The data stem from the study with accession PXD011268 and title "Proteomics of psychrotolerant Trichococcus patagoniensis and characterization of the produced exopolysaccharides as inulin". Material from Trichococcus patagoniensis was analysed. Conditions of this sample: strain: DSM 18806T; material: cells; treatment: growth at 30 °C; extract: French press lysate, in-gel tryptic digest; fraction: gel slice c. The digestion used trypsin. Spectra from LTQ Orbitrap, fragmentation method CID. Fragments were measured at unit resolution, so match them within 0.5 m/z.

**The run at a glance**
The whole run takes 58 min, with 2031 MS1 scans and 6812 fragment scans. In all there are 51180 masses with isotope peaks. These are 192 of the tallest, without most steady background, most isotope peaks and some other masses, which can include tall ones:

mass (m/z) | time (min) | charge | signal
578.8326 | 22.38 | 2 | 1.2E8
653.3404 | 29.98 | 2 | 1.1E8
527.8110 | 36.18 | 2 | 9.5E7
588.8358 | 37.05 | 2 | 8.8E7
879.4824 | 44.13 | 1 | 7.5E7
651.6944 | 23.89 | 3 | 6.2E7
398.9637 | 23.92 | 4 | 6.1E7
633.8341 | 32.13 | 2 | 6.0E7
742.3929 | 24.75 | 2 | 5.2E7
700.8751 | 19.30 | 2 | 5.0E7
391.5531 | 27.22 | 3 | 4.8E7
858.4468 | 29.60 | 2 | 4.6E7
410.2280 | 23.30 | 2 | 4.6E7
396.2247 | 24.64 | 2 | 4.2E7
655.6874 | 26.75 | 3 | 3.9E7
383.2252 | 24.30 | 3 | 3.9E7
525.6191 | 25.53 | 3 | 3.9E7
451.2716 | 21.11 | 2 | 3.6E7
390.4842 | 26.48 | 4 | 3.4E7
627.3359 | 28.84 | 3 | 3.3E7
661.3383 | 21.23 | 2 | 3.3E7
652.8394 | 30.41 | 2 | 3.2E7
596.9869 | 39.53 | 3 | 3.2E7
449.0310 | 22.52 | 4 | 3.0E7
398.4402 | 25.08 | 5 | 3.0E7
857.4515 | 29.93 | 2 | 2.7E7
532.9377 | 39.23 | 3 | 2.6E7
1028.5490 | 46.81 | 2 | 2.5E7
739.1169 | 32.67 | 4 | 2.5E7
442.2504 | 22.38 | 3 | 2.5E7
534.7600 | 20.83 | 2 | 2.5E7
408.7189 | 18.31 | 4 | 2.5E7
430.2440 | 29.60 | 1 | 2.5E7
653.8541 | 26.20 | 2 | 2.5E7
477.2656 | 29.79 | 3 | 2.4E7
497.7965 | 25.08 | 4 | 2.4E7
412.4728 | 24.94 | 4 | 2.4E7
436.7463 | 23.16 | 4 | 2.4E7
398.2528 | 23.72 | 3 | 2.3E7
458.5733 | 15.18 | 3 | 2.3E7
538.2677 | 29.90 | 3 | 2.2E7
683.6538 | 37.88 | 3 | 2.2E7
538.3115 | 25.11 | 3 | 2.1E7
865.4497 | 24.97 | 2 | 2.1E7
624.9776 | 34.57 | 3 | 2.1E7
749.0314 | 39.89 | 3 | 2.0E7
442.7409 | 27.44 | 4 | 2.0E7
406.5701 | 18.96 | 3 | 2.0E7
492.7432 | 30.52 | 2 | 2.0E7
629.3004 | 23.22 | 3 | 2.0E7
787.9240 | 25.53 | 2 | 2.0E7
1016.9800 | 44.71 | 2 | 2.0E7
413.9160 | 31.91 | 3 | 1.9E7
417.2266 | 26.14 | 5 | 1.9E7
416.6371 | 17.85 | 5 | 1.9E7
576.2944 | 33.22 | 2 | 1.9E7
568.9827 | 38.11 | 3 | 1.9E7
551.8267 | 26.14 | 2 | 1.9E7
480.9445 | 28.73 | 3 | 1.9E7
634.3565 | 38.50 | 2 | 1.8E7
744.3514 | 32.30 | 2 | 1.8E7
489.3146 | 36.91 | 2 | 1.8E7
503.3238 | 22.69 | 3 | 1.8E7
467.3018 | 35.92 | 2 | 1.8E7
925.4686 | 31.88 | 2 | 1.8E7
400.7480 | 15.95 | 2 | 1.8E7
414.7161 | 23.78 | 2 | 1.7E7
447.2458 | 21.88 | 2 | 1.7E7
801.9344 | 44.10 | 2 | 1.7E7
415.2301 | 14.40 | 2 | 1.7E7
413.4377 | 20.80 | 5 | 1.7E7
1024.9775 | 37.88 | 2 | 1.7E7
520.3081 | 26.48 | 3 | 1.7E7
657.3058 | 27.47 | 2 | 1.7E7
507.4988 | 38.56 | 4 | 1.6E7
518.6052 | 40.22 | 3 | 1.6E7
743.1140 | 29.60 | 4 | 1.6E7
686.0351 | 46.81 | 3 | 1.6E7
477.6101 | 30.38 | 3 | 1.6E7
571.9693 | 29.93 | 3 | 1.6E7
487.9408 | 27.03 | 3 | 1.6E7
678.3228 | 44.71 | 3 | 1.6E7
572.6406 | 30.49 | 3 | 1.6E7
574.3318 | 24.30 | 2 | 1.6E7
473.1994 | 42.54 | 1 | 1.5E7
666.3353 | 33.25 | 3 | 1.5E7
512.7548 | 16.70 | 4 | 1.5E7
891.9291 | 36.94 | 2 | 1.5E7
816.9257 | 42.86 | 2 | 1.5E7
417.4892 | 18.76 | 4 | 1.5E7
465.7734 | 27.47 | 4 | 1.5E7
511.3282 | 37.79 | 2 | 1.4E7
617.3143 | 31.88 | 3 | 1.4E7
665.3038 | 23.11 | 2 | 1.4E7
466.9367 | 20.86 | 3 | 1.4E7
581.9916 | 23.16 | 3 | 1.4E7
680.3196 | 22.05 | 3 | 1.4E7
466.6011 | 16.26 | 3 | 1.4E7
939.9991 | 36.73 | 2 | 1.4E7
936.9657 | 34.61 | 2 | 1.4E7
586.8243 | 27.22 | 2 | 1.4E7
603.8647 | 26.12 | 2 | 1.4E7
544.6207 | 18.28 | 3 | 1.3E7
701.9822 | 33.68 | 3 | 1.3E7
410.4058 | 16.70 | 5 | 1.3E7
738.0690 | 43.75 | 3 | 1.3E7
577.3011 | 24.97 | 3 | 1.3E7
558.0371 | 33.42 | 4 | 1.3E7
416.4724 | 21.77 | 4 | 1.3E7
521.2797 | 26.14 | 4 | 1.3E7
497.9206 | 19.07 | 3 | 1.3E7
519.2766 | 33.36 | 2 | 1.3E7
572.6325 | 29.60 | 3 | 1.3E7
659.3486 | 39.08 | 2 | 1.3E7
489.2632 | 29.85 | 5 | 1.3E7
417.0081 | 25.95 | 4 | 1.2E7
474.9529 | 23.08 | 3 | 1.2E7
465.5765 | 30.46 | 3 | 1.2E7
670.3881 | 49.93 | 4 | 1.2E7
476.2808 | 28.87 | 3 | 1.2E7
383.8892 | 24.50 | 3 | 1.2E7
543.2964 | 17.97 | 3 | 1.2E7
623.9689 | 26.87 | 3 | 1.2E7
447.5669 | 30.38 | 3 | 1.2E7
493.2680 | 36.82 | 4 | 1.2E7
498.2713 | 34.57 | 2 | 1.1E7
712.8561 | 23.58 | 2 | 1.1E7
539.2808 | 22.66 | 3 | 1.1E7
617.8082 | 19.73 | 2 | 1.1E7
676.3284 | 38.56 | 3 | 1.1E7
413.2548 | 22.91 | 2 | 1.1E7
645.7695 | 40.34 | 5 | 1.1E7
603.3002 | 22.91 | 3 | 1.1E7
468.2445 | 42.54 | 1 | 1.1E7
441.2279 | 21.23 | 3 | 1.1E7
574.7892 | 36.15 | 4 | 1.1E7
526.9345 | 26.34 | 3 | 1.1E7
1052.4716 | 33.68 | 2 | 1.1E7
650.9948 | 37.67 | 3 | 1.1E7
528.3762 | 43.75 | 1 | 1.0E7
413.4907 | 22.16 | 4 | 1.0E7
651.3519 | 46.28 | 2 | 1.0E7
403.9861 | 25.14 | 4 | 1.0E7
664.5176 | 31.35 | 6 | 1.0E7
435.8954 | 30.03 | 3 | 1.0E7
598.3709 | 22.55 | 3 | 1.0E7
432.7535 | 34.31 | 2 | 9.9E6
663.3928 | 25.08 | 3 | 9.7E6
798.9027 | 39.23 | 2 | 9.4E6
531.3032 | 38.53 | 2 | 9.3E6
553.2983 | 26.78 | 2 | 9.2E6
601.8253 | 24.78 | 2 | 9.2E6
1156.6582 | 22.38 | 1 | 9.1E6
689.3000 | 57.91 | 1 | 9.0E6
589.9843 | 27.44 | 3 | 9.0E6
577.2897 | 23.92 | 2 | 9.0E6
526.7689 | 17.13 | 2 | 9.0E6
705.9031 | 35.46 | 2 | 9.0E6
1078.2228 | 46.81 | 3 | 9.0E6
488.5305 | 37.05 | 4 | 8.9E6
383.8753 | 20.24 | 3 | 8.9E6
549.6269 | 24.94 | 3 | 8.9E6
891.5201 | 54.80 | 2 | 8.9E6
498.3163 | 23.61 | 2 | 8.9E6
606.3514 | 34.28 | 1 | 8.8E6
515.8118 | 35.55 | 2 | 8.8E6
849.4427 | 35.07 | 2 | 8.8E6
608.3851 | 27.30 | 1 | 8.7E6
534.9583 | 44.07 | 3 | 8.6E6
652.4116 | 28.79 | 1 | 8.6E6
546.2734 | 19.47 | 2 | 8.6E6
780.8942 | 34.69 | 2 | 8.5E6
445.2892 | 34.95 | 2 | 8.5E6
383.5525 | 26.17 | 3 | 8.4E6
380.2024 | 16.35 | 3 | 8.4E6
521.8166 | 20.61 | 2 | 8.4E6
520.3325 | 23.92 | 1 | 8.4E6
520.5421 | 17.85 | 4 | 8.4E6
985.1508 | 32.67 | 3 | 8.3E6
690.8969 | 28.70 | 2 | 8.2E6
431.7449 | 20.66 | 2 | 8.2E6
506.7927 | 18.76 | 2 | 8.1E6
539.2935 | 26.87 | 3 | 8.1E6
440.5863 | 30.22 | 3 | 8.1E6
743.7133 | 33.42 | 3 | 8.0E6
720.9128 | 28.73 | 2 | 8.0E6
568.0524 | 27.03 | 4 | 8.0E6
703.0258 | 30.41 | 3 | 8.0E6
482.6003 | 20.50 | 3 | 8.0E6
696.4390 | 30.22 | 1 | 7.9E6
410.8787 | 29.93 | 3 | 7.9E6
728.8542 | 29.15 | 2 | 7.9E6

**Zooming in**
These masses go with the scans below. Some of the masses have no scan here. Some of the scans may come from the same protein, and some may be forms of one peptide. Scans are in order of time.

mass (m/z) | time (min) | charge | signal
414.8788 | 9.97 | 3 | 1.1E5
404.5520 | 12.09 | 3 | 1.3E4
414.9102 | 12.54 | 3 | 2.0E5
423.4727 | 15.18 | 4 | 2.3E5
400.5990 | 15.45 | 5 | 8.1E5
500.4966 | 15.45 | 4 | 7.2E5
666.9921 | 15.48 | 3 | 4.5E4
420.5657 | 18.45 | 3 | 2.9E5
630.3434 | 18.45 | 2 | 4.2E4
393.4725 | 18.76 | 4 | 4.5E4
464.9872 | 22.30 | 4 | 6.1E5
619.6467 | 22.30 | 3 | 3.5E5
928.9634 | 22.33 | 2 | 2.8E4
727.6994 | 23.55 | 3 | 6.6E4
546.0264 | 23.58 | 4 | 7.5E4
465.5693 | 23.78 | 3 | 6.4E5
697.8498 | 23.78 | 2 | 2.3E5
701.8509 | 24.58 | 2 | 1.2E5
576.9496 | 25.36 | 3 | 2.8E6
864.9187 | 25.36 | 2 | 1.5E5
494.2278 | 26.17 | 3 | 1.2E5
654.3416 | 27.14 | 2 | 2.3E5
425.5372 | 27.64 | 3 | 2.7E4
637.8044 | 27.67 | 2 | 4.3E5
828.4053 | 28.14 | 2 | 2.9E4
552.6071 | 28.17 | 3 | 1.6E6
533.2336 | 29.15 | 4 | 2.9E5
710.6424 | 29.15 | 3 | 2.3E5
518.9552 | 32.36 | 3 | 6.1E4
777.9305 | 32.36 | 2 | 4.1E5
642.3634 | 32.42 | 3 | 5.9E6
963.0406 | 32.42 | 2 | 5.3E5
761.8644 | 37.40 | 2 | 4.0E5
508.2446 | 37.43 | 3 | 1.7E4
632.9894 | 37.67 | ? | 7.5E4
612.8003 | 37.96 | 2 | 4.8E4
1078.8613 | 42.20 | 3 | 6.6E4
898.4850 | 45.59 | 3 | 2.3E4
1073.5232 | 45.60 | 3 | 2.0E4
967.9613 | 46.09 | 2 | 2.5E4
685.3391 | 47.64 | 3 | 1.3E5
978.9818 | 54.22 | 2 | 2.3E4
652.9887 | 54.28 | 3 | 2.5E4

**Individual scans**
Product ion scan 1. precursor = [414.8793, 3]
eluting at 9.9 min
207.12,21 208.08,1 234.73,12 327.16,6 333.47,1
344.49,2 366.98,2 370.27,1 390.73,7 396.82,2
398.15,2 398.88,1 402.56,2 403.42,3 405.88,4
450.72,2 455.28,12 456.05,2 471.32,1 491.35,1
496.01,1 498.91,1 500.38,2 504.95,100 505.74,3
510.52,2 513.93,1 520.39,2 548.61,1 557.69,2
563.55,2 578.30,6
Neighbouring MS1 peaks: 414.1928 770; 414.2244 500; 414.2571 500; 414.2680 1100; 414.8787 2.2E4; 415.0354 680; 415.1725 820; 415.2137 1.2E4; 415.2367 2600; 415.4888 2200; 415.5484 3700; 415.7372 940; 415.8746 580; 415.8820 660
Annotated peaks: 390.73 (y(6)++); 455.28 (y(7)++ +E); 504.95 (y(8)++ +V); 578.30 (y(9)++ +F); 207.12 (a(2) or y(3)++)
Hits:
1. SFVENRPHEK - 99%
From: Glucose-1-phosphate adenylyltransferase (C8U37_105120, A0A2T5IN24)

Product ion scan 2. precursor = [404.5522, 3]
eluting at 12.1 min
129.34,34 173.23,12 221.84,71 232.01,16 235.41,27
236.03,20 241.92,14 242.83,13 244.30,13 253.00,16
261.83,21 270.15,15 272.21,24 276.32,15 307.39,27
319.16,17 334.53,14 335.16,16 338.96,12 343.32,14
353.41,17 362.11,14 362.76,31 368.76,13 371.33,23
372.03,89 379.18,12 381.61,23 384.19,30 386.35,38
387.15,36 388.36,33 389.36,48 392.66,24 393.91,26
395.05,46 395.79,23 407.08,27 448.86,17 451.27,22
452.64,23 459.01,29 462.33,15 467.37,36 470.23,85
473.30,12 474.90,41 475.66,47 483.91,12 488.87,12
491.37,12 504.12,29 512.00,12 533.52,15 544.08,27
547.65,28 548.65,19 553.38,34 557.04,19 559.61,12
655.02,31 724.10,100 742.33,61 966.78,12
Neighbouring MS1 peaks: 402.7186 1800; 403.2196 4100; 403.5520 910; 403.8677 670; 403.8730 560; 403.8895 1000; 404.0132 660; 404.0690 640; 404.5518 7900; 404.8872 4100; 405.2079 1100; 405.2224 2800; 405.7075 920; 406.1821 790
Annotated peaks: 544.08 (y(4)); 742.33 (y(6) +PT); 372.03 (y(6)++); 557.04 (y(10)++); 470.23 (b(5)); 334.53 (b(7)++ +PT); 533.52 (b(10)++ +YYA); 488.87 (b(9)-H2O++); 407.08 (y(7)++ or b(8)-H2O++)
Hits:
1. VKNGAPTYYAK - 90%
From: Glucose-1-phosphate adenylyltransferase (C8U37_105120, A0A2T5IN24)

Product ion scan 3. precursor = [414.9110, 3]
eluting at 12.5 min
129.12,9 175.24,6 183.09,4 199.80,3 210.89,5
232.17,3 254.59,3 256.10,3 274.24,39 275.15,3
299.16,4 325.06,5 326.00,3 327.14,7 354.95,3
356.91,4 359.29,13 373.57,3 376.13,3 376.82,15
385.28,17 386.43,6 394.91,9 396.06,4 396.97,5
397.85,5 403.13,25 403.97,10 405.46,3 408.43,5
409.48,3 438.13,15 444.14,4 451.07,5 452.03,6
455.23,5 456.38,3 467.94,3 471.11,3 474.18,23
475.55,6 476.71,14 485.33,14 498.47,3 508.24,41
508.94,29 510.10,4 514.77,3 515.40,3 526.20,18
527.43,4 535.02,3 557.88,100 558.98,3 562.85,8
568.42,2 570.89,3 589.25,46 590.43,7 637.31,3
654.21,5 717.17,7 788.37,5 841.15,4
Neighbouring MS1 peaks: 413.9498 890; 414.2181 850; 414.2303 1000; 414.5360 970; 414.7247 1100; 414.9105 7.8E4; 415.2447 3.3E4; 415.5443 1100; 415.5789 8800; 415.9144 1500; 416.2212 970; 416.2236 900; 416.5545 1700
Annotated peaks: 274.24 (y(2) +VR); 403.13 (y(3) +E); 474.18 (y(4) +A); 589.25 (y(5) +D); 717.17 (y(6) +K); 359.29 (y(6)++); 788.37 (y(7) +A); 394.91 (y(7)++); 508.24 (y(9)++ +NI); 557.88 (y(10)++ +V); 455.23 (b(4)); 526.20 (b(5) +A); 654.21 (b(6) +K); 385.28 (b(7)++ +D); 485.33 (b(9)++ +AE); 438.13 (b(4)-NH3); 476.71 (b(9)-NH3++ or b(9)-H2O++); 590.43 (y(5) M+1)
Hits:
1. KVNIAKDAEVR - 99%
From: Glucose-1-phosphate adenylyltransferase (C8U37_105120, A0A2T5IN24)

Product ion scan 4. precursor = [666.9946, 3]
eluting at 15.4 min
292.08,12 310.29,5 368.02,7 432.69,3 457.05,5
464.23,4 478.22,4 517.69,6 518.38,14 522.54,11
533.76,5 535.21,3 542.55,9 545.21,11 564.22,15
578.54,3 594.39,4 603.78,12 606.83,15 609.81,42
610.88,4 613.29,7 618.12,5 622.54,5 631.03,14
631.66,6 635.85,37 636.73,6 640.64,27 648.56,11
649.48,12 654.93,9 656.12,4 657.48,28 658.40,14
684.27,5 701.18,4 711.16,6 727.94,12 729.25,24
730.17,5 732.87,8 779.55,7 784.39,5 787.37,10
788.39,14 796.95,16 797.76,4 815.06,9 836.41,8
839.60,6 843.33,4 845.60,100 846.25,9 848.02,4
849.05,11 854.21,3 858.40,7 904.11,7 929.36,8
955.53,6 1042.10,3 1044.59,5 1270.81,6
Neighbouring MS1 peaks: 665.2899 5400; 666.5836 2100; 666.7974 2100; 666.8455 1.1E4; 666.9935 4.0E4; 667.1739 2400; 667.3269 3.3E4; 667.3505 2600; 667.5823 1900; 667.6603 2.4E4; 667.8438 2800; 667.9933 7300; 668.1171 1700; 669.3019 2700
Annotated peaks: 545.21 (y(5)); 787.37 (y(7) +EL); 1044.59 (y(9) +EK); 522.54 (y(9)++); 1270.81 (y(11) +PE); 635.85 (y(11)++); 732.87 (y(13)++ +GH); 796.95 (y(14)++ +Q); 845.60 (y(15)++ +P); 609.81 (y(16)+++ +H); 535.21 (b(5)); 729.25 (b(7) +GH); 955.53 (b(9) +PE); 478.22 (b(9)++); 542.55 (b(10)++ +E); 606.83 (b(11)++ +K); 727.94 (b(13)++ +EL); 784.39 (b(14)++ +I); 849.05 (b(15)++ +E); 836.41 (y(15)-H2O++); 292.08 (b(3)-H2O); 711.16 (b(7)-H2O); 564.22 (y(15)+++ or a(6)); 788.39 (y(14)-NH3++ or y(14)-H2O++); 730.17 (b(7) M+1)
Hits:
1. GDHPQGHPEEKELIEGAR - 99%
From: 4-hydroxy-tetrahydrodipicolinate reductase (dapB, A0A2T5ILL8)

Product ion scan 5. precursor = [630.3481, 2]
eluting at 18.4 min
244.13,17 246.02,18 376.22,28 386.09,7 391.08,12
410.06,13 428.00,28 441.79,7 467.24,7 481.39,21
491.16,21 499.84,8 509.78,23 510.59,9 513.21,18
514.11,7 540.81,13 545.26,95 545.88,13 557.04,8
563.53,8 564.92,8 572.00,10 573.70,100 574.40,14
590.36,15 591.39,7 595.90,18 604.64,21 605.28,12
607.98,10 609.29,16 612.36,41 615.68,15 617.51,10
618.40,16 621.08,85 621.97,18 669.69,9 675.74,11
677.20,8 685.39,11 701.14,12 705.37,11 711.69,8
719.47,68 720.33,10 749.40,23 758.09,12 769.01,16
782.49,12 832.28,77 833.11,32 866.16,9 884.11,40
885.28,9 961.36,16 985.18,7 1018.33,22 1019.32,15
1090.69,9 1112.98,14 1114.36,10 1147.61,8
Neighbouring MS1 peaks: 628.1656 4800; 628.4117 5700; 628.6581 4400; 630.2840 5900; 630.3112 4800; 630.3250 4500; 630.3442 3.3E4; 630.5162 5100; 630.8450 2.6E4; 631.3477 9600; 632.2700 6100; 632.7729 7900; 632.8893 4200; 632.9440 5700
Annotated peaks: 376.22 (y(3) +TKK); 491.16 (y(4) +D); 590.36 (y(5) +V); 719.47 (y(6) +E); 832.28 (y(7) +I); 961.36 (y(8) +E); 1018.33 (y(9) +G); 509.78 (y(9)++); 545.26 (y(10)++ +A); 573.70 (y(11)++ +G); 428.00 (b(5)); 884.11 (b(9)); 985.18 (b(10) +T); 557.04 (b(11)++ +K); 410.06 (b(5)-H2O); 866.16 (b(9)-H2O); 621.08 (precursor-H2O++); 591.39 (y(5) M+1); 720.33 (y(6) M+1); 833.11 (y(7) M+1); 885.28 (b(9) M+1); 1019.32 (y(9) M+1)
Hits:
1. IGAGEIEVDTKK - 99%
From: Glycosyl transferase family 1 (C8U37_10243, A0A2T5IQ76)

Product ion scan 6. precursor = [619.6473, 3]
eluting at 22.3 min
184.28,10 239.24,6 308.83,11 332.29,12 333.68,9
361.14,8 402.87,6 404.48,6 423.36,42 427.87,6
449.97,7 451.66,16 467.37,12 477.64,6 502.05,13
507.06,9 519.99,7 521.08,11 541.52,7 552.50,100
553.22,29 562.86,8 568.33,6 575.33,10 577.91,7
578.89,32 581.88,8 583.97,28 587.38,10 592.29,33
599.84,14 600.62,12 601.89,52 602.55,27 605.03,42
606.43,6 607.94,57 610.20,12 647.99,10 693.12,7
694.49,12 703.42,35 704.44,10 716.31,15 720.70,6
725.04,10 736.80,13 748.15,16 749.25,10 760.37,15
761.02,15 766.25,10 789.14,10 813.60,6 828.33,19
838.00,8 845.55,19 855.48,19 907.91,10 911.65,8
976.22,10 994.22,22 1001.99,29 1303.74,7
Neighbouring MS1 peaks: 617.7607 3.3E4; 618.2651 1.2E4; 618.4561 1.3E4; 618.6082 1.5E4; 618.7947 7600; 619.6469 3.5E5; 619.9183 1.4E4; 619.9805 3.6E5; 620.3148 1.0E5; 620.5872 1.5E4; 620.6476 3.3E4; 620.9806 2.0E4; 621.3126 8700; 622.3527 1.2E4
Annotated peaks: 239.24 (y(4)++); 592.29 (y(5) +D); 748.15 (y(7) +GV); 845.55 (y(8) +P); 423.36 (y(8)++); 703.42 (y(13)++); 760.37 (y(14)++ +I); 581.88 (y(16)+++ +SH); 583.97 (b(11)++); 694.49 (y(13)-H2O++); 507.06 (b(9)++ or y(14)+++); 828.33 (y(15)++ or y(8)-NH3)
Hits:
1. NSHIC(cam)LLSSPGVDSSRK - 99%
From: Glycosyl transferase family 1 (C8U37_10243, A0A2T5IQ76)

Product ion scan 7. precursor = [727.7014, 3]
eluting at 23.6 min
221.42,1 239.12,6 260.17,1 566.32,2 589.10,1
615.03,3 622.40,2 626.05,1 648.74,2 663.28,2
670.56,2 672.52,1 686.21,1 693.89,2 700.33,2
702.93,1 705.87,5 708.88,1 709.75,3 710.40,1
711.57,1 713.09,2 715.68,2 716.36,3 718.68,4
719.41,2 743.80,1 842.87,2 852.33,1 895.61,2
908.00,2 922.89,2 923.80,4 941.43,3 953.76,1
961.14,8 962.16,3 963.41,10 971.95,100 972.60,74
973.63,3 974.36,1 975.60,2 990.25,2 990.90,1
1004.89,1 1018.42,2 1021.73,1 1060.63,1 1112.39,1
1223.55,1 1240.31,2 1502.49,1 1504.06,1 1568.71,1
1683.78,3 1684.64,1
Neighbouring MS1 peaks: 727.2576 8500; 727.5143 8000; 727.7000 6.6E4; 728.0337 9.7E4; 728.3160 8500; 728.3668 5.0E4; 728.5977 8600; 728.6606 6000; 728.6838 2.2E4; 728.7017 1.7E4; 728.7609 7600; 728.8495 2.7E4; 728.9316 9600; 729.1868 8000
Annotated peaks: 990.25 (y(10)); 923.80 (y(17)++); 971.95 (y(18)++ +P); 239.12 (b(2) +TH); 941.43 (b(8)); 963.41 (y(18)-NH3++ or y(18)-H2O++)
Hits:
1. THPTLEYVYSGKNGTTGDLK - 90%
From: Glycosyl transferase family 1 (C8U37_10243, A0A2T5IQ76)

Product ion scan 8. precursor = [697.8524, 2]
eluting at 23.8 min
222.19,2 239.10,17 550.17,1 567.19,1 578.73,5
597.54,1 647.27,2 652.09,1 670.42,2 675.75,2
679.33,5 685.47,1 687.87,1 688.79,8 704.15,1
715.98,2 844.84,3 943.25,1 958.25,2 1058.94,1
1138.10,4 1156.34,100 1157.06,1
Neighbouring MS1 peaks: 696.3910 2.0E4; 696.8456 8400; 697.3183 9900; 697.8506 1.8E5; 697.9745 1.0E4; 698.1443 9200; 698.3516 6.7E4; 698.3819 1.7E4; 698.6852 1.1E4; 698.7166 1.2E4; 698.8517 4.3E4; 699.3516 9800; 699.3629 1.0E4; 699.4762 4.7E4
Annotated peaks: 1156.34 (y(10)); 578.73 (y(10)++); 647.27 (y(11)++ +H); 239.10 (b(2) +TH); 679.33 (b(6)); 688.79 (precursor-H2O++)
Hits:
1. THPTLEYVYSGK - 90%
From: Glycosyl transferase family 1 (C8U37_10243, A0A2T5IQ76)

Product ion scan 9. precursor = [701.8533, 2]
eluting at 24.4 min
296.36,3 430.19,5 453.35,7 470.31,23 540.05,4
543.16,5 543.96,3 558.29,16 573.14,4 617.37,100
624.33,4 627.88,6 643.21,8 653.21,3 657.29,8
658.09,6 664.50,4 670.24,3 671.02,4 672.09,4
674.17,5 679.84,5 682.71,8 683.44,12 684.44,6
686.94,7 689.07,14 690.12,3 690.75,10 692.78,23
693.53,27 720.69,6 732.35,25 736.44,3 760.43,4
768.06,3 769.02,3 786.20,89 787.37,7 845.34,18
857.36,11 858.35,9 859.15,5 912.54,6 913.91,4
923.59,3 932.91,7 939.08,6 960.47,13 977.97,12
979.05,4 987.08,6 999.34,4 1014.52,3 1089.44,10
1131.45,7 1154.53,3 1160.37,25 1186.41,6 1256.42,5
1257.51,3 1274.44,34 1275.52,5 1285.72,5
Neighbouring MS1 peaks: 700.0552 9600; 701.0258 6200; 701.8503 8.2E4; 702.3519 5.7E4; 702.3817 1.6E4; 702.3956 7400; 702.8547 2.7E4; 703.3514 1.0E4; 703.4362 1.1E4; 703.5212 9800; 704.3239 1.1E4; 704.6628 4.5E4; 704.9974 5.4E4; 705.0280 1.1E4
Annotated peaks: 470.31 (y(4)); 617.37 (y(5) +F); 732.35 (y(6) +D); 845.34 (y(7) +I); 960.47 (y(8) +D); 1089.44 (y(9) +E); 1160.37 (y(10) +A); 1274.44 (y(11) +N); 558.29 (b(5)); 786.20 (b(7) +ID); 1131.45 (b(10) +FPT); 1256.42 (y(11)-H2O); 540.05 (b(5)-H2O); 653.21 (b(6)-H2O); 692.78 (precursor-H2O++); 787.37 (b(7) M+1); 1275.52 (y(11) M+1)
Hits:
1. KNAEDIDFPTPR - 99%
From: Glycosyl transferase family 1 (C8U37_10243, A0A2T5IQ76)

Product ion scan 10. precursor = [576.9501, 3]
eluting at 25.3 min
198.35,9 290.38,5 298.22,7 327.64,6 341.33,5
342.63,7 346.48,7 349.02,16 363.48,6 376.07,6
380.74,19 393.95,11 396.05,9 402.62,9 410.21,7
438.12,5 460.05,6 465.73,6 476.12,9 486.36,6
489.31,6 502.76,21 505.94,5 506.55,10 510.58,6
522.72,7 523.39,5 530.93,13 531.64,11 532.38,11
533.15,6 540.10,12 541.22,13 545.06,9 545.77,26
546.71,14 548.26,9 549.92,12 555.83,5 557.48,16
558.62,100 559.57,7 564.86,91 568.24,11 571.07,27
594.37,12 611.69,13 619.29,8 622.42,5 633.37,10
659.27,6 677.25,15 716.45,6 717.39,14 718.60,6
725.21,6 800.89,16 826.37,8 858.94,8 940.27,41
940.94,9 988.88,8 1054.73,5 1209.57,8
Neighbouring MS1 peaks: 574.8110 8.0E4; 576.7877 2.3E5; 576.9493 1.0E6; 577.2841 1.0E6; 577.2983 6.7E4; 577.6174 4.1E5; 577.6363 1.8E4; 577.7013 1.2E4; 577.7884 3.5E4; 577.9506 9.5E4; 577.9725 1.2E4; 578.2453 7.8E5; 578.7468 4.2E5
Annotated peaks: 349.02 (y(3) +SSR); 717.39 (y(7)); 402.62 (y(8)++ +S); 502.76 (y(10)++ +LS); 506.55 (b(9)++); 633.37 (b(12)++ +PGV); 594.37 (b(5)-H2O); 571.07 (precursor-H2O+++)
Hits:
1. NSHIC(cam)LLSSPGVDSSR - 90%
From: Glycosyl transferase family 1 (C8U37_10243, A0A2T5IQ76)

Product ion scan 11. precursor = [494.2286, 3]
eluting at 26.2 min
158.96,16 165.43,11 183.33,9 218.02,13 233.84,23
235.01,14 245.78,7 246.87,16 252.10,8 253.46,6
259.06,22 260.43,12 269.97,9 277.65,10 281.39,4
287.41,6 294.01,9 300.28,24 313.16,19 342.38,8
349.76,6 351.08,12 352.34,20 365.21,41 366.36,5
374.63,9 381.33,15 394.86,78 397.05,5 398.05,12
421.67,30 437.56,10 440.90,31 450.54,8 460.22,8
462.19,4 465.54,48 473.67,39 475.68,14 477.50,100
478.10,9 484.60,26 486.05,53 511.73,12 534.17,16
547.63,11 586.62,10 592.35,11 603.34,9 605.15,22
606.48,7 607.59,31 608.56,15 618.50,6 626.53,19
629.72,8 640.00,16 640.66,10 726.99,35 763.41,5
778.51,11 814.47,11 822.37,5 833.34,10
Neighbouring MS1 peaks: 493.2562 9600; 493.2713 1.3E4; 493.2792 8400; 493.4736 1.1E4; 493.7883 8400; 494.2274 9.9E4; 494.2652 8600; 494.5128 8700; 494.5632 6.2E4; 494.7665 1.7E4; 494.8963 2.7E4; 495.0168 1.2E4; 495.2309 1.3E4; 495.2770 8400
Annotated peaks: no assignments
Hits: no reliable match

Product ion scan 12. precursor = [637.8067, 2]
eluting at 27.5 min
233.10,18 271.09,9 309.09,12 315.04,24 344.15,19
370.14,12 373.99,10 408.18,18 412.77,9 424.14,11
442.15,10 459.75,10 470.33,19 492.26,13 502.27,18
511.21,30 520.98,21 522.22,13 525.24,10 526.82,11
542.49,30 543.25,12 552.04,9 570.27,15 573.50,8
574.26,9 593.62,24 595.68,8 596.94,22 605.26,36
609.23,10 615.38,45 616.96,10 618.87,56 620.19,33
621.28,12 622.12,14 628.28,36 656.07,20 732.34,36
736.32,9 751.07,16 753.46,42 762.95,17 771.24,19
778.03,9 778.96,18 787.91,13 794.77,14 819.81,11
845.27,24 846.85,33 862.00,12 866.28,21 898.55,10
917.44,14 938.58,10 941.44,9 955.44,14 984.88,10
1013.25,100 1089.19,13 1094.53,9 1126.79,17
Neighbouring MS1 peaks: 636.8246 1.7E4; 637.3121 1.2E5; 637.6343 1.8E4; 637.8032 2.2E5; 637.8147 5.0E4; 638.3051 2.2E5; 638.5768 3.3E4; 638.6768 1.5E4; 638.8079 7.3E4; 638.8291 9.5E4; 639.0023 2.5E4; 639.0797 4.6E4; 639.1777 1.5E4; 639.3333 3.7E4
Compared with scan 9, this peptide measures about 128.09 Da lighter. Shared peaks include that scan's y(4), y(6) and y(7).
Annotated peaks: 470.33 (y(4)); 309.09 (y(5)++ +F); 732.34 (y(6) +D); 845.27 (y(7) +I); 315.04 (b(3) +NAE); 525.24 (b(5)-H2O)
Hits:
1. NAEDIDFPTPR - 90%
From: Glycosyl transferase family 1 (C8U37_10243, A0A2T5IQ76)

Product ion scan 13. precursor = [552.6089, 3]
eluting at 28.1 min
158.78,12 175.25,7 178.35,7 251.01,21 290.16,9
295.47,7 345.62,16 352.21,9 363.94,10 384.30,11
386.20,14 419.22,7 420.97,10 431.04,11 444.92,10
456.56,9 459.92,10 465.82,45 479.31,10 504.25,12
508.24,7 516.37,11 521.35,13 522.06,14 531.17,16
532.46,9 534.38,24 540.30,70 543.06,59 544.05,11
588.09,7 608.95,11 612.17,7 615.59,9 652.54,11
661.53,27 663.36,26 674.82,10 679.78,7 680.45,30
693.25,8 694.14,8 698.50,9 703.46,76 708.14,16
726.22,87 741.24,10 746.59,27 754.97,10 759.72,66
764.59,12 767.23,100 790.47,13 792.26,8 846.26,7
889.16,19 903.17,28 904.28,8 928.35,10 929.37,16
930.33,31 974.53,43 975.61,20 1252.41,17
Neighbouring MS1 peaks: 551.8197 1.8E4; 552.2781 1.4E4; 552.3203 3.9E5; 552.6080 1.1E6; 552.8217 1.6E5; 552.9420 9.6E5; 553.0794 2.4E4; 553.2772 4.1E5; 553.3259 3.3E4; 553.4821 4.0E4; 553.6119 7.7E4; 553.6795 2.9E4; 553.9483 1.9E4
Annotated peaks: 767.23 (y(6)); 384.30 (y(6)++); 930.33 (y(7) +Y); 465.82 (y(7)++); 652.54 (y(10)++ +STW); 703.46 (y(11)++ +T); 759.72 (y(12)++ +L); 251.01 (b(2) +HL); 352.21 (b(3) +T); 540.30 (b(5) +ST); 726.22 (b(6) +W); 363.94 (b(6)++); 889.16 (b(7) +Y); 1252.41 (b(10) +SEF); 386.20 (y(3)-H2O); 456.56 (y(7)-H2O++); 522.06 (b(5)-H2O)
Hits:
1. HLTSTWYSEFKEK - 99%
From: Glycosyl transferase family 1 (C8U37_10243, A0A2T5IQ76)

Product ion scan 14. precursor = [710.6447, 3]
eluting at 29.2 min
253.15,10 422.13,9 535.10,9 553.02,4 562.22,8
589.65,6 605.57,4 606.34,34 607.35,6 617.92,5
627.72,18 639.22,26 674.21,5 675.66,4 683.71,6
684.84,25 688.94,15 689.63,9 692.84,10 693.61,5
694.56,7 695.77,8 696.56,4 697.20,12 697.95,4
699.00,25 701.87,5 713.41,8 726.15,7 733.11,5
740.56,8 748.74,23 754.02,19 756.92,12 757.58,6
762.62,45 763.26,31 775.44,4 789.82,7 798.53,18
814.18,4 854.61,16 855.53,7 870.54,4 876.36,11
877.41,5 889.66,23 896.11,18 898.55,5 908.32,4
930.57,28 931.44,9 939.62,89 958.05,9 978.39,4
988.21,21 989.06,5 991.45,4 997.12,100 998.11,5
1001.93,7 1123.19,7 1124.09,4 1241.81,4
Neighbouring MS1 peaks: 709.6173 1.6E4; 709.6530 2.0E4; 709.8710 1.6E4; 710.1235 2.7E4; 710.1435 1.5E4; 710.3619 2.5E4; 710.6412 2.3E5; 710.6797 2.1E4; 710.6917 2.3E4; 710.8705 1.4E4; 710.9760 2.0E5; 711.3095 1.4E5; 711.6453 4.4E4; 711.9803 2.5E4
Annotated peaks: 422.13 (y(3) +SC(cam)R); 535.10 (y(4) +L); 606.34 (y(5) +A); 762.62 (y(7) +GV); 876.36 (y(8) +N); 1241.81 (y(11) +SFM); 756.92 (y(13)++ +RD); 896.11 (y(15)++ +YD); 939.62 (y(16)++ +S); 997.12 (y(17)++ +D); 253.15 (b(2) +HD); 562.22 (b(9)++); 627.72 (b(10)++ +M); 684.84 (b(11)++ +N); 713.41 (b(12)++ +G); 763.26 (b(13)++ +V); 798.53 (b(14)++ +A); 898.55 (b(16)++ +LS); 978.39 (b(17)++ +C(cam)); 930.57 (y(16)-H2O++); 988.21 (y(17)-H2O++); 754.02 (b(13)-H2O++); 889.66 (b(16)-H2O++ or b(7)); 607.35 (y(5) M+1); 877.41 (y(8) M+1)
Hits:
1. HDSYDRDSFMNGVALSC(cam)R - 99%
From: 4-hydroxy-tetrahydrodipicolinate reductase (dapB, A0A2T5ILL8)

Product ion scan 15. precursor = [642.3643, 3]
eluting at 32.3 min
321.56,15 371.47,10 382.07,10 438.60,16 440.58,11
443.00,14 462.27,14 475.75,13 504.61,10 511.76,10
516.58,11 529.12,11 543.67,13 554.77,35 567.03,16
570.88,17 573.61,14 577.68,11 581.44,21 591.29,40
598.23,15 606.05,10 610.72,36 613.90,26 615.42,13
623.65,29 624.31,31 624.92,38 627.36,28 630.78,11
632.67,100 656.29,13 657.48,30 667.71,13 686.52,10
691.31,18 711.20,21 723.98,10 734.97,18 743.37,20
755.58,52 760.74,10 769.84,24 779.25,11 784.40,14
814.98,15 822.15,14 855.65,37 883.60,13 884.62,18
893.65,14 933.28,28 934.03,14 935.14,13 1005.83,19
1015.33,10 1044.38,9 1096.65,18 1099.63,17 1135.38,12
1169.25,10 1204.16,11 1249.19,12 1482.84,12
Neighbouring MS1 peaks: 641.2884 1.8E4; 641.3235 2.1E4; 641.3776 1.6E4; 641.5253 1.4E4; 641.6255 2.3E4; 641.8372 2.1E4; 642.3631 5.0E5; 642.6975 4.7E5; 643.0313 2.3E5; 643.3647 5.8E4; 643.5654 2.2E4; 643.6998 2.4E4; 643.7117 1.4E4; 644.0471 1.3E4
Annotated peaks: 591.29 (y(5)); 933.28 (y(8) +DNI); 516.58 (y(9)++ +V); 573.61 (y(10)++ +N); 623.65 (y(11)++ +V); 567.03 (b(5)); 779.25 (b(7) +IV); 554.77 (b(10)++ +NVD); 667.71 (b(12)++ +NI); 711.20 (b(13)++ +S); 760.74 (b(14)++ +V)
Hits:
1. IEKVPIVNVDNISVTER - 99%
From: Glycosyl transferase family 1 (C8U37_10243, A0A2T5IQ76)

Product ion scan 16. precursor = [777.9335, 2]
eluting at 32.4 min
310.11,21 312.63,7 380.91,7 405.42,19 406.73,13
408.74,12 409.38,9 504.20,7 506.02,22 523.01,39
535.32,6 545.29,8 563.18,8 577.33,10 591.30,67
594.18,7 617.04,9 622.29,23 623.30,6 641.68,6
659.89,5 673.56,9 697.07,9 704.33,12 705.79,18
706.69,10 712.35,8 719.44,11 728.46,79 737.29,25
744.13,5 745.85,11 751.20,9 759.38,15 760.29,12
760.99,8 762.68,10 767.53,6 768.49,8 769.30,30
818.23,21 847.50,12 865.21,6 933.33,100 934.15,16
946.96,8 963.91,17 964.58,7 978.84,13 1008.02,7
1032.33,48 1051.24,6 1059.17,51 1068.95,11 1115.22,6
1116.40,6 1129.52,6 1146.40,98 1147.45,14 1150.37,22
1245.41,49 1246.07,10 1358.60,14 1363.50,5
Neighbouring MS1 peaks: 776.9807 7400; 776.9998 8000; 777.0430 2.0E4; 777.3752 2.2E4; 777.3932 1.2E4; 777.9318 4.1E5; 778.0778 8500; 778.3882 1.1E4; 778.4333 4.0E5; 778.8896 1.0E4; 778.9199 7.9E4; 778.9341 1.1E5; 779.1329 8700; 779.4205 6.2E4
Annotated peaks: 504.20 (y(4)); 591.30 (y(5) +S); 704.33 (y(6) +I); 818.23 (y(7) +N); 933.33 (y(8) +D); 1032.33 (y(9) +V); 1146.40 (y(10) +N); 1245.41 (y(11) +V); 1358.60 (y(12) +I); 728.46 (y(13)++ +P); 310.11 (b(3) +VPI); 523.01 (b(5) +VN); 622.29 (b(6) +V); 737.29 (b(7) +D); 964.58 (b(9) +NI); 1051.24 (b(10) +S); 1150.37 (b(11) +V); 1129.52 (y(10)-NH3); 506.02 (b(5)-NH3); 1363.50 (b(13)-NH3); 594.18 (a(6)); 409.38 (b(4) or y(7)++); 719.44 (y(13)-H2O++ or b(7)-H2O); 934.15 (y(8) M+1); 1147.45 (y(10) M+1)
Hits:
1. VPIVNVDNISVTER - 99%
From: Glycosyl transferase family 1 (C8U37_10243, A0A2T5IQ76)

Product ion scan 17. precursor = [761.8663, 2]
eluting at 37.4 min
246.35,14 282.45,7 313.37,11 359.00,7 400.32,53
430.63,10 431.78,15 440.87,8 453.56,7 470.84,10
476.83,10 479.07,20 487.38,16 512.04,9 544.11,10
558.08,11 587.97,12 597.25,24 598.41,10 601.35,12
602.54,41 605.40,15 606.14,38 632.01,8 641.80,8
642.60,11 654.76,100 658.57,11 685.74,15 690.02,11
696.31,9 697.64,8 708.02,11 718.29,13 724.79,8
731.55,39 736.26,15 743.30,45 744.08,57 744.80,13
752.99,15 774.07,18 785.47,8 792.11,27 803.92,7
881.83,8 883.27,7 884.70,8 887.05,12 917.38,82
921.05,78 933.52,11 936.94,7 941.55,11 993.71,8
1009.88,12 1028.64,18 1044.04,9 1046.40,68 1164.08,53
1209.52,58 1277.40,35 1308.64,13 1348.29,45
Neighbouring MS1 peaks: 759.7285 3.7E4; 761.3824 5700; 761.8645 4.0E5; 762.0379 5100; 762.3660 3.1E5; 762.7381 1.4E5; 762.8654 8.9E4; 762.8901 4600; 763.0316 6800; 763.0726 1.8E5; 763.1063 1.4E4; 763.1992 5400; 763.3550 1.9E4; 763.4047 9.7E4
Annotated peaks: 359.00 (y(3) +IAR); 487.38 (y(4) +Q); 731.55 (y(6) +ED); 917.38 (y(7) +W); 1046.40 (y(8) +E); 1209.52 (y(9) +Y); 605.40 (y(9)++); 1308.64 (y(10) +V); 654.76 (y(10)++); 606.14 (b(5)); 792.11 (b(6) +W); 921.05 (b(7) +E); 1277.40 (b(10) +DQI); 1348.29 (b(11) +A); 587.97 (b(5)-H2O); 752.99 (precursor-H2O++)
Hits:
1. DVVYEWEDQIAR - 99%
From: Glycosyl transferase family 1 (C8U37_10243, A0A2T5IQ76)

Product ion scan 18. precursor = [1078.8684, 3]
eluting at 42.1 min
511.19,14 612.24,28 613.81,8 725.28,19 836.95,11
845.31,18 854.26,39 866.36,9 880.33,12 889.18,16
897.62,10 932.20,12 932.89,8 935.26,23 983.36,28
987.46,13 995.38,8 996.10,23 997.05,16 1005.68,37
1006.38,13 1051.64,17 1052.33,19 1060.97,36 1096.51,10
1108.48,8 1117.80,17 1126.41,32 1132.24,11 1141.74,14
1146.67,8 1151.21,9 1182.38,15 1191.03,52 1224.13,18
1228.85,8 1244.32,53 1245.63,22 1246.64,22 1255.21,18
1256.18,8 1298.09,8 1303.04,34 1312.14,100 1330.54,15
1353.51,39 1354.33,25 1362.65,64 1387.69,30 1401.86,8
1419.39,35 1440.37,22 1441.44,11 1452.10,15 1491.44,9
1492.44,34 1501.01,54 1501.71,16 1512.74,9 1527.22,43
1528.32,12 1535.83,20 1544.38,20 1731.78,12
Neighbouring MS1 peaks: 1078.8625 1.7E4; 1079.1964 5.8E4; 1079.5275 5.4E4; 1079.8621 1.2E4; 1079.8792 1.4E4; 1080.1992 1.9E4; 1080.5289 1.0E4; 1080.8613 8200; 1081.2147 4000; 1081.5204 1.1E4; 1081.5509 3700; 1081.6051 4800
Annotated peaks: 511.19 (y(4)); 612.24 (y(5) +T); 725.28 (y(6) +L); 854.26 (y(7) +E); 983.36 (y(8) +E); 1096.51 (y(9) +L); 1353.51 (y(11) +EQ); 1731.78 (y(15)); 866.36 (y(15)++); 996.10 (y(18)++ +GTT); 1052.33 (y(19)++ +I); 1228.85 (y(22)++ +RPV); 1330.54 (y(24)++ +GM(ox)); 1387.69 (y(25)++ +N); 1452.10 (y(26)++ +E); 935.26 (b(8)); 1005.68 (b(19)++); 1126.41 (b(21)++ +QL); 1191.03 (b(22)++ +E); 1312.14 (b(24)++ +EL); 1362.65 (b(25)++ +T); 1419.39 (b(26)++ +N); 1501.01 (b(27)++ +Y); 845.31 (b(16)-H2O++); 1060.97 (b(20)-H2O++); 1246.64 (b(23)-H2O++); 1303.04 (b(24)-H2O++); 1544.38 (y(28)++ or b(28)++); 1354.33 (y(11) M+1)
Hits:
1. FALENGM(ox)RPVIGTTGFSSEQLEELTNYSK - 99%
From: 4-hydroxy-tetrahydrodipicolinate reductase (dapB, A0A2T5ILL8)

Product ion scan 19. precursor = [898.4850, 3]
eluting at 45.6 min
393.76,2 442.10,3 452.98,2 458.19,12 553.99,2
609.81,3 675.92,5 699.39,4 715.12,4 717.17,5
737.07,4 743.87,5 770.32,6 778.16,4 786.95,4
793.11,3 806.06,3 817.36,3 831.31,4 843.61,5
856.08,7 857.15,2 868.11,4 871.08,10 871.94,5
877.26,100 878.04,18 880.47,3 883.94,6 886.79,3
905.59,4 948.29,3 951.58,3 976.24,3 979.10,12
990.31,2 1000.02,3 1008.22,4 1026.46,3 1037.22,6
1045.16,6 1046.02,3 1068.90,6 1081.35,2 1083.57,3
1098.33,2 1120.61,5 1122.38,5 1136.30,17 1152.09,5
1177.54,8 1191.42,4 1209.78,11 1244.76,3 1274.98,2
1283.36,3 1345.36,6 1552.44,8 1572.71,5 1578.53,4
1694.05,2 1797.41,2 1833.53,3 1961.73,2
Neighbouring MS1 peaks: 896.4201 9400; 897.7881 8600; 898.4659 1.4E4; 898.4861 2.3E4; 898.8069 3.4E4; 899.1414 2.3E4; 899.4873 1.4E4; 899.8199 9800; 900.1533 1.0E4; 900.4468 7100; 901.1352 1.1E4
Annotated peaks: 458.19 (y(4)); 699.39 (y(6) +LK); 770.32 (y(7) +A); 871.08 (y(8) +T); 1572.71 (y(14)); 786.95 (y(14)++); 979.10 (y(18)++); 1136.30 (y(21)++ +NSI); 1209.78 (y(22)++ +M(ox)); 737.07 (b(6)); 1008.22 (b(9) +SAI); 1578.53 (b(14)); 877.26 (b(8)-H2O); 990.31 (b(9)-H2O); 871.94 (y(8) M+1)
Hits:
1. M(ox)KM(ox)NSISAILNLTEDETALKPLTK - 90%
From: Glucose-1-phosphate adenylyltransferase (C8U37_105120, A0A2T5IN24)

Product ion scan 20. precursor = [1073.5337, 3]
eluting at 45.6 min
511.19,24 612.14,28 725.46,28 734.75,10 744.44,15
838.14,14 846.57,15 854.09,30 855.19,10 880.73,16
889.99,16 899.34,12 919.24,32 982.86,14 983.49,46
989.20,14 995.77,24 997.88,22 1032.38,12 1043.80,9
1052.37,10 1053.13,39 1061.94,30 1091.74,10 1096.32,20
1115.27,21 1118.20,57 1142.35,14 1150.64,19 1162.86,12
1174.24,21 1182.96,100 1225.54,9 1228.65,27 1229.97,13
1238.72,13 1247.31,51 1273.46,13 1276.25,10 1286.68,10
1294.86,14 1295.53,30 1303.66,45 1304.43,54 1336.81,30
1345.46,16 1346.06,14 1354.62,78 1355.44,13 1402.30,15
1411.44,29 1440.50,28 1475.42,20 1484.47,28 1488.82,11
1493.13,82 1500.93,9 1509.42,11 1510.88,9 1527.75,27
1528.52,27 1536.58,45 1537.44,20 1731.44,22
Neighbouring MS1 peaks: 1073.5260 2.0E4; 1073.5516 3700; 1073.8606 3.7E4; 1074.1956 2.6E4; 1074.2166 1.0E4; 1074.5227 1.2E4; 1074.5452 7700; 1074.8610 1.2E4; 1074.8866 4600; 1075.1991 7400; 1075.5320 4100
Against scan 18, this peptide measures about 16.00 Da lighter. Shared peaks include that scan's y(4), y(5), y(6), y(8), y(9), y(18)++ and y(19)++. Moved by the same mass, divided by the ion's charge: scan 18's b(8) to 919.24, b(19)++ to 997.88, b(21)++ to 1118.20, b(22)++ to 1182.96, b(24)++ to 1304.43.
Annotated peaks: 511.19 (y(4)); 612.14 (y(5) +T); 725.46 (y(6) +L); 983.49 (y(8) +EE); 1096.32 (y(9) +L); 1440.50 (y(12) +SEQ); 995.77 (y(18)++); 1052.37 (y(19)++ +I); 1150.64 (y(21)++ +PV); 1500.93 (y(27)++); 919.24 (b(8)); 744.44 (b(14)++); 846.57 (b(16)++ +GF); 889.99 (b(17)++ +S); 997.88 (b(19)++ +SE); 1061.94 (b(20)++ +Q); 1118.20 (b(21)++ +L); 1182.96 (b(22)++ +E); 1247.31 (b(23)++ +E); 1304.43 (b(24)++ +L); 1354.62 (b(25)++ +T); 1493.13 (b(27)++ +NY); 1174.24 (b(22)-H2O++); 1238.72 (b(23)-H2O++); 1228.65 (b(11) or y(22)++); 1295.53 (b(24)-H2O++ or b(24)-NH3++); 1536.58 (y(28)++ or b(28)++)
Hits:
1. FALENGMRPVIGTTGFSSEQLEELTNYSK - 99%
From: 4-hydroxy-tetrahydrodipicolinate reductase (dapB, A0A2T5ILL8)

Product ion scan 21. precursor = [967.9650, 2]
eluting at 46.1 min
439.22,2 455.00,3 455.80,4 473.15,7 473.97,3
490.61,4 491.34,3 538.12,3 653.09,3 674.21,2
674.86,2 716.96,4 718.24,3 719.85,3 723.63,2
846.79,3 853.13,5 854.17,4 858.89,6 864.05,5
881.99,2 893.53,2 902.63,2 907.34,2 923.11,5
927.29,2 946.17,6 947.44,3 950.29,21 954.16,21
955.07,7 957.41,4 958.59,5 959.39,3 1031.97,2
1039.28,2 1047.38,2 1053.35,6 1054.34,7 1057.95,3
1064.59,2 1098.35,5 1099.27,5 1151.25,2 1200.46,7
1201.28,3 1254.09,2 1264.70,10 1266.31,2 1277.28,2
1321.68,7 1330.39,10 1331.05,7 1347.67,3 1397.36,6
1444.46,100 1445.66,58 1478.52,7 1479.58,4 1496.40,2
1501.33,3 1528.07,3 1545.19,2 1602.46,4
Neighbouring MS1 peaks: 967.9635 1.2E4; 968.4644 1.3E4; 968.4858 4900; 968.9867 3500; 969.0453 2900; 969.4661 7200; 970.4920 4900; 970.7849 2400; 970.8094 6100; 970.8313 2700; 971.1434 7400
Annotated peaks: 538.12 (y(4)); 653.09 (y(5) +D); 853.13 (y(7) +SL); 954.16 (y(8) +T); 1053.35 (y(9) +V); 1200.46 (y(10) +F); 674.21 (y(11)++ +F); 1444.46 (y(12) +P); 1602.46 (y(14) +GT); 1397.36 (b(13)); 1496.40 (b(14) +V); 1330.39 (y(11)-NH3); 716.96 (b(7)-H2O); 718.24 (b(7)-NH3); 864.05 (b(8)-H2O); 1151.25 (b(11)-H2O); 1478.52 (b(14)-H2O); 955.07 (y(8) M+1); 1201.28 (y(10) M+1)
Hits:
1. MSNGTPFFVTSLDVYEK - 99%
From: Glycosyl transferase family 1 (C8U37_10243, A0A2T5IQ76)

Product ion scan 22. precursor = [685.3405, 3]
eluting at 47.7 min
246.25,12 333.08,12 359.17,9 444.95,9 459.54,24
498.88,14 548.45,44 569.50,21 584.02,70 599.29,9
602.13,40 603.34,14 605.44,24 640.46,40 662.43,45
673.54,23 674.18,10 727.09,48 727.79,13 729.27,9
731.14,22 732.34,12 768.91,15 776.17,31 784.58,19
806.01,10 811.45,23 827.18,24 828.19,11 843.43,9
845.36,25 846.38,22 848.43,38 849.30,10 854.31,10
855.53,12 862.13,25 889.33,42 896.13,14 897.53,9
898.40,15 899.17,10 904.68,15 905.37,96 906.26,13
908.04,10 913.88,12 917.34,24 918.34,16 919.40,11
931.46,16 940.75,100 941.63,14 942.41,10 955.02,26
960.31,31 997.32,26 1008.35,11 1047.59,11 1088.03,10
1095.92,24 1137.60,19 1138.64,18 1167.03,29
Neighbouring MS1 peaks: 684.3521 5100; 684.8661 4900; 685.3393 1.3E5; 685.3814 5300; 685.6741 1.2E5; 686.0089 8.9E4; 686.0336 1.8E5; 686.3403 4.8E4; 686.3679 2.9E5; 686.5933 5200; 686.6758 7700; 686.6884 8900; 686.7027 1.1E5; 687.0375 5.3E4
Relative to scan 17, this peptide measures about 531.28 Da heavier. The peaks in common include that scan's y(3), y(6), y(7) and y(9)++. Shifted by that mass: that scan's b(5) to 1137.60 (b(9) here).
Annotated peaks: 246.25 (y(2) +AR); 359.17 (y(3) +I); 602.13 (y(5) +DQ); 731.14 (y(6) +E); 917.34 (y(7) +W); 605.44 (y(9)++ +YE); 913.88 (y(14)++); 845.36 (b(7)); 1008.35 (b(8) +Y); 1137.60 (b(9) +E); 569.50 (b(9)++); 662.43 (b(10)++ +W); 727.09 (b(11)++ +E); 784.58 (b(12)++ +D); 848.43 (b(13)++ +Q); 905.37 (b(14)++ +I); 940.75 (b(15)++ +A); 729.27 (b(6)-NH3); 732.34 (y(6) M+1); 918.34 (y(7) M+1)
Hits:
1. EVFRDVVYEWEDQIAR - 99%
From: Glycosyl transferase family 1 (C8U37_10243, A0A2T5IQ76)

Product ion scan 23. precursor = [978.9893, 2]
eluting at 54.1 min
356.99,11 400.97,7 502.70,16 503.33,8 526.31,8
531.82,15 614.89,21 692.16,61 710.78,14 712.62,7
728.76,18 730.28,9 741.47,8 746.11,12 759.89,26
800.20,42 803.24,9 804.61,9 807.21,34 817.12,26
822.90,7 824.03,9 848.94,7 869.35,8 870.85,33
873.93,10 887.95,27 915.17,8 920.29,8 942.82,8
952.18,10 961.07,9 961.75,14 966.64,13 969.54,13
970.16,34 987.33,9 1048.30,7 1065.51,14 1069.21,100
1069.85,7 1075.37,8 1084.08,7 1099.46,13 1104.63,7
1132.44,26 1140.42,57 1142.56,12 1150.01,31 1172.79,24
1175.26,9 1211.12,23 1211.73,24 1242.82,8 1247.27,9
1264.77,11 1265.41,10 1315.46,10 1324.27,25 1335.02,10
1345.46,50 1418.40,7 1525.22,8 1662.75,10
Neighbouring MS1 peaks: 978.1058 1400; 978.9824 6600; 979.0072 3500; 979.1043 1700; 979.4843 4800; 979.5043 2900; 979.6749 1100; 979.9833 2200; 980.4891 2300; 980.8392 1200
Annotated peaks: 692.16 (y(6)); 807.21 (y(7) +D); 970.16 (y(8) +Y); 1069.21 (y(9) +V); 1140.42 (y(10) +A); 1211.12 (y(11) +A); 1324.27 (y(12) +L); 915.17 (y(16)++); 746.11 (b(6)); 817.12 (b(7) +A); 987.33 (b(9) +AV); 1265.41 (b(11) +YD); 952.18 (y(8)-H2O); 614.89 (b(5)-H2O); 800.20 (b(7)-NH3); 1132.44 (b(10)-H2O); 1247.27 (b(11)-H2O); 1345.46 (b(12)-NH3)
Hits:
1. QEDFILAAVYDPFATEK - 99%
From: 4-hydroxy-tetrahydrodipicolinate reductase (dapB, A0A2T5ILL8)

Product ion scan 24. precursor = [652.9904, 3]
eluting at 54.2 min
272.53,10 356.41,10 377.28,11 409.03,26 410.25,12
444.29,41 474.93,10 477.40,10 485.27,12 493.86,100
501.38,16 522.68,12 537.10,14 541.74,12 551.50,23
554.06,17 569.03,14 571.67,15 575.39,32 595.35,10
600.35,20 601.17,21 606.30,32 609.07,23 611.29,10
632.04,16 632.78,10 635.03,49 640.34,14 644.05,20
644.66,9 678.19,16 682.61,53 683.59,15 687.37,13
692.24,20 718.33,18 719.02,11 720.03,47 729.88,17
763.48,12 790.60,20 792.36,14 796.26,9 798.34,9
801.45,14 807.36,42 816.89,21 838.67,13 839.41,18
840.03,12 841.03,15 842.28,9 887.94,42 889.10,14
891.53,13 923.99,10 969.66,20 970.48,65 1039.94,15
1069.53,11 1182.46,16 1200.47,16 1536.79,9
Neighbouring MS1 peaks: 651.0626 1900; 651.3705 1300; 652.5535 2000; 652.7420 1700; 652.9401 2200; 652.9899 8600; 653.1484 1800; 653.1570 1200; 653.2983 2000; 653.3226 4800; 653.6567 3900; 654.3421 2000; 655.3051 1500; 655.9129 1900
The same neutral mass as scan 23, at another charge and at about the same time. Shared peaks include scan 23's y(6), y(7), y(8) and y(9).
Annotated peaks: 377.28 (y(3) +TEK); 595.35 (y(5) +FA); 692.24 (y(6) +P); 807.36 (y(7) +D); 970.48 (y(8) +Y); 1069.53 (y(9) +V); 606.30 (y(11)++ +AA); 718.33 (a(6))
Hits:
1. QEDFILAAVYDPFATEK - 99%
From: 4-hydroxy-tetrahydrodipicolinate reductase (dapB, A0A2T5ILL8)

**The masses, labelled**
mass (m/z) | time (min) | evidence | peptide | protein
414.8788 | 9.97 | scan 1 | SFVENRPHEK | Glucose-1-phosphate adenylyltransferase (A0A2T5IN24)
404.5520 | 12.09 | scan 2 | VKNGAPTYYAK | Glucose-1-phosphate adenylyltransferase (A0A2T5IN24)
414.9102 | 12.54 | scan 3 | KVNIAKDAEVR | Glucose-1-phosphate adenylyltransferase (A0A2T5IN24)
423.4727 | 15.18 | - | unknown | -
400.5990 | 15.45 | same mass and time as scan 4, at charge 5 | GDHPQGHPEEKELIEGAR | dapB
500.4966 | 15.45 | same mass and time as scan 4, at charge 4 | GDHPQGHPEEKELIEGAR | dapB
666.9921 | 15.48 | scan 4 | GDHPQGHPEEKELIEGAR | dapB
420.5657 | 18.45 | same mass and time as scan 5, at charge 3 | IGAGEIEVDTKK | Glycosyl transferase family 1 (A0A2T5IQ76)
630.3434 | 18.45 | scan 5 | IGAGEIEVDTKK | Glycosyl transferase family 1 (A0A2T5IQ76)
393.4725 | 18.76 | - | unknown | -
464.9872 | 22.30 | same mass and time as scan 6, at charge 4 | NSHIC(cam)LLSSPGVDSSRK | Glycosyl transferase family 1 (A0A2T5IQ76)
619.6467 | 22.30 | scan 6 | NSHIC(cam)LLSSPGVDSSRK | Glycosyl transferase family 1 (A0A2T5IQ76)
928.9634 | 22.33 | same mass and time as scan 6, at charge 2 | NSHIC(cam)LLSSPGVDSSRK | Glycosyl transferase family 1 (A0A2T5IQ76)
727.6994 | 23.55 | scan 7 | THPTLEYVYSGKNGTTGDLK | Glycosyl transferase family 1 (A0A2T5IQ76)
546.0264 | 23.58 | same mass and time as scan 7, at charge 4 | THPTLEYVYSGKNGTTGDLK | Glycosyl transferase family 1 (A0A2T5IQ76)
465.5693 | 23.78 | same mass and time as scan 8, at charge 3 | THPTLEYVYSGK | Glycosyl transferase family 1 (A0A2T5IQ76)
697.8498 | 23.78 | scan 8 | THPTLEYVYSGK | Glycosyl transferase family 1 (A0A2T5IQ76)
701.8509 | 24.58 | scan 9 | KNAEDIDFPTPR | Glycosyl transferase family 1 (A0A2T5IQ76)
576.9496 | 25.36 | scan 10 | NSHIC(cam)LLSSPGVDSSR | Glycosyl transferase family 1 (A0A2T5IQ76)
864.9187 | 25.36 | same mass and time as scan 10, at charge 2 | NSHIC(cam)LLSSPGVDSSR | Glycosyl transferase family 1 (A0A2T5IQ76)
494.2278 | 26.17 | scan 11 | unknown | -
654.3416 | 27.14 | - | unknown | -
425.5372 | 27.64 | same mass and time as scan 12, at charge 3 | NAEDIDFPTPR | Glycosyl transferase family 1 (A0A2T5IQ76)
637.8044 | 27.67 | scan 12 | NAEDIDFPTPR | Glycosyl transferase family 1 (A0A2T5IQ76)
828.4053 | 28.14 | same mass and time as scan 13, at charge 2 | HLTSTWYSEFKEK | Glycosyl transferase family 1 (A0A2T5IQ76)
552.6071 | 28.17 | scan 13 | HLTSTWYSEFKEK | Glycosyl transferase family 1 (A0A2T5IQ76)
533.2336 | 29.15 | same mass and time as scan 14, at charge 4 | HDSYDRDSFMNGVALSC(cam)R | dapB
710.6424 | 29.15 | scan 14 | HDSYDRDSFMNGVALSC(cam)R | dapB
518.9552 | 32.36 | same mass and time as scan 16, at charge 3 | VPIVNVDNISVTER | Glycosyl transferase family 1 (A0A2T5IQ76)
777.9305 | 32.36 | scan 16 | VPIVNVDNISVTER | Glycosyl transferase family 1 (A0A2T5IQ76)
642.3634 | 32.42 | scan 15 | IEKVPIVNVDNISVTER | Glycosyl transferase family 1 (A0A2T5IQ76)
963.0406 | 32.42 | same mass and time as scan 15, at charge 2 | IEKVPIVNVDNISVTER | Glycosyl transferase family 1 (A0A2T5IQ76)
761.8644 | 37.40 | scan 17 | DVVYEWEDQIAR | Glycosyl transferase family 1 (A0A2T5IQ76)
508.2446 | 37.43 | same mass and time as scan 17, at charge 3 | DVVYEWEDQIAR | Glycosyl transferase family 1 (A0A2T5IQ76)
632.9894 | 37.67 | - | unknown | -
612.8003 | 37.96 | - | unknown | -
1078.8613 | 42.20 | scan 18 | FALENGM(ox)RPVIGTTGFSSEQLEELTNYSK | dapB
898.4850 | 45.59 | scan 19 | M(ox)KM(ox)NSISAILNLTEDETALKPLTK | Glucose-1-phosphate adenylyltransferase (A0A2T5IN24)
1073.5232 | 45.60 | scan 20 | FALENGMRPVIGTTGFSSEQLEELTNYSK | dapB
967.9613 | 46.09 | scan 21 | MSNGTPFFVTSLDVYEK | Glycosyl transferase family 1 (A0A2T5IQ76)
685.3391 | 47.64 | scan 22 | EVFRDVVYEWEDQIAR | Glycosyl transferase family 1 (A0A2T5IQ76)
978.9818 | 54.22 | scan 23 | QEDFILAAVYDPFATEK | dapB
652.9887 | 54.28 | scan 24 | QEDFILAAVYDPFATEK | dapB

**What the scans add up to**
- Scans 1, 2, 3 and 19: 4 peptides of Glucose-1-phosphate adenylyltransferase (C8U37_105120, A0A2T5IN24). These scans cover residues 1-24, 160-169, 283-293 and 320-330 of its 381 residues.
- Scans 4, 14, 18, 20, 23 and 24: 4 peptides of 4-hydroxy-tetrahydrodipicolinate reductase (dapB, A0A2T5ILL8). These scans cover residues 23-39, 85-113, 176-193 and 229-246 of its 262 residues.
- Scans 5, 6, 7, 8, 9, 10, 12, 13, 15, 16, 17, 21 and 22: 13 peptides of Glycosyl transferase family 1 (C8U37_10243, A0A2T5IQ76). These scans cover residues 16-48, 114-130, 183-202, 226-253, 299-310 and 318-330 of its 336 residues.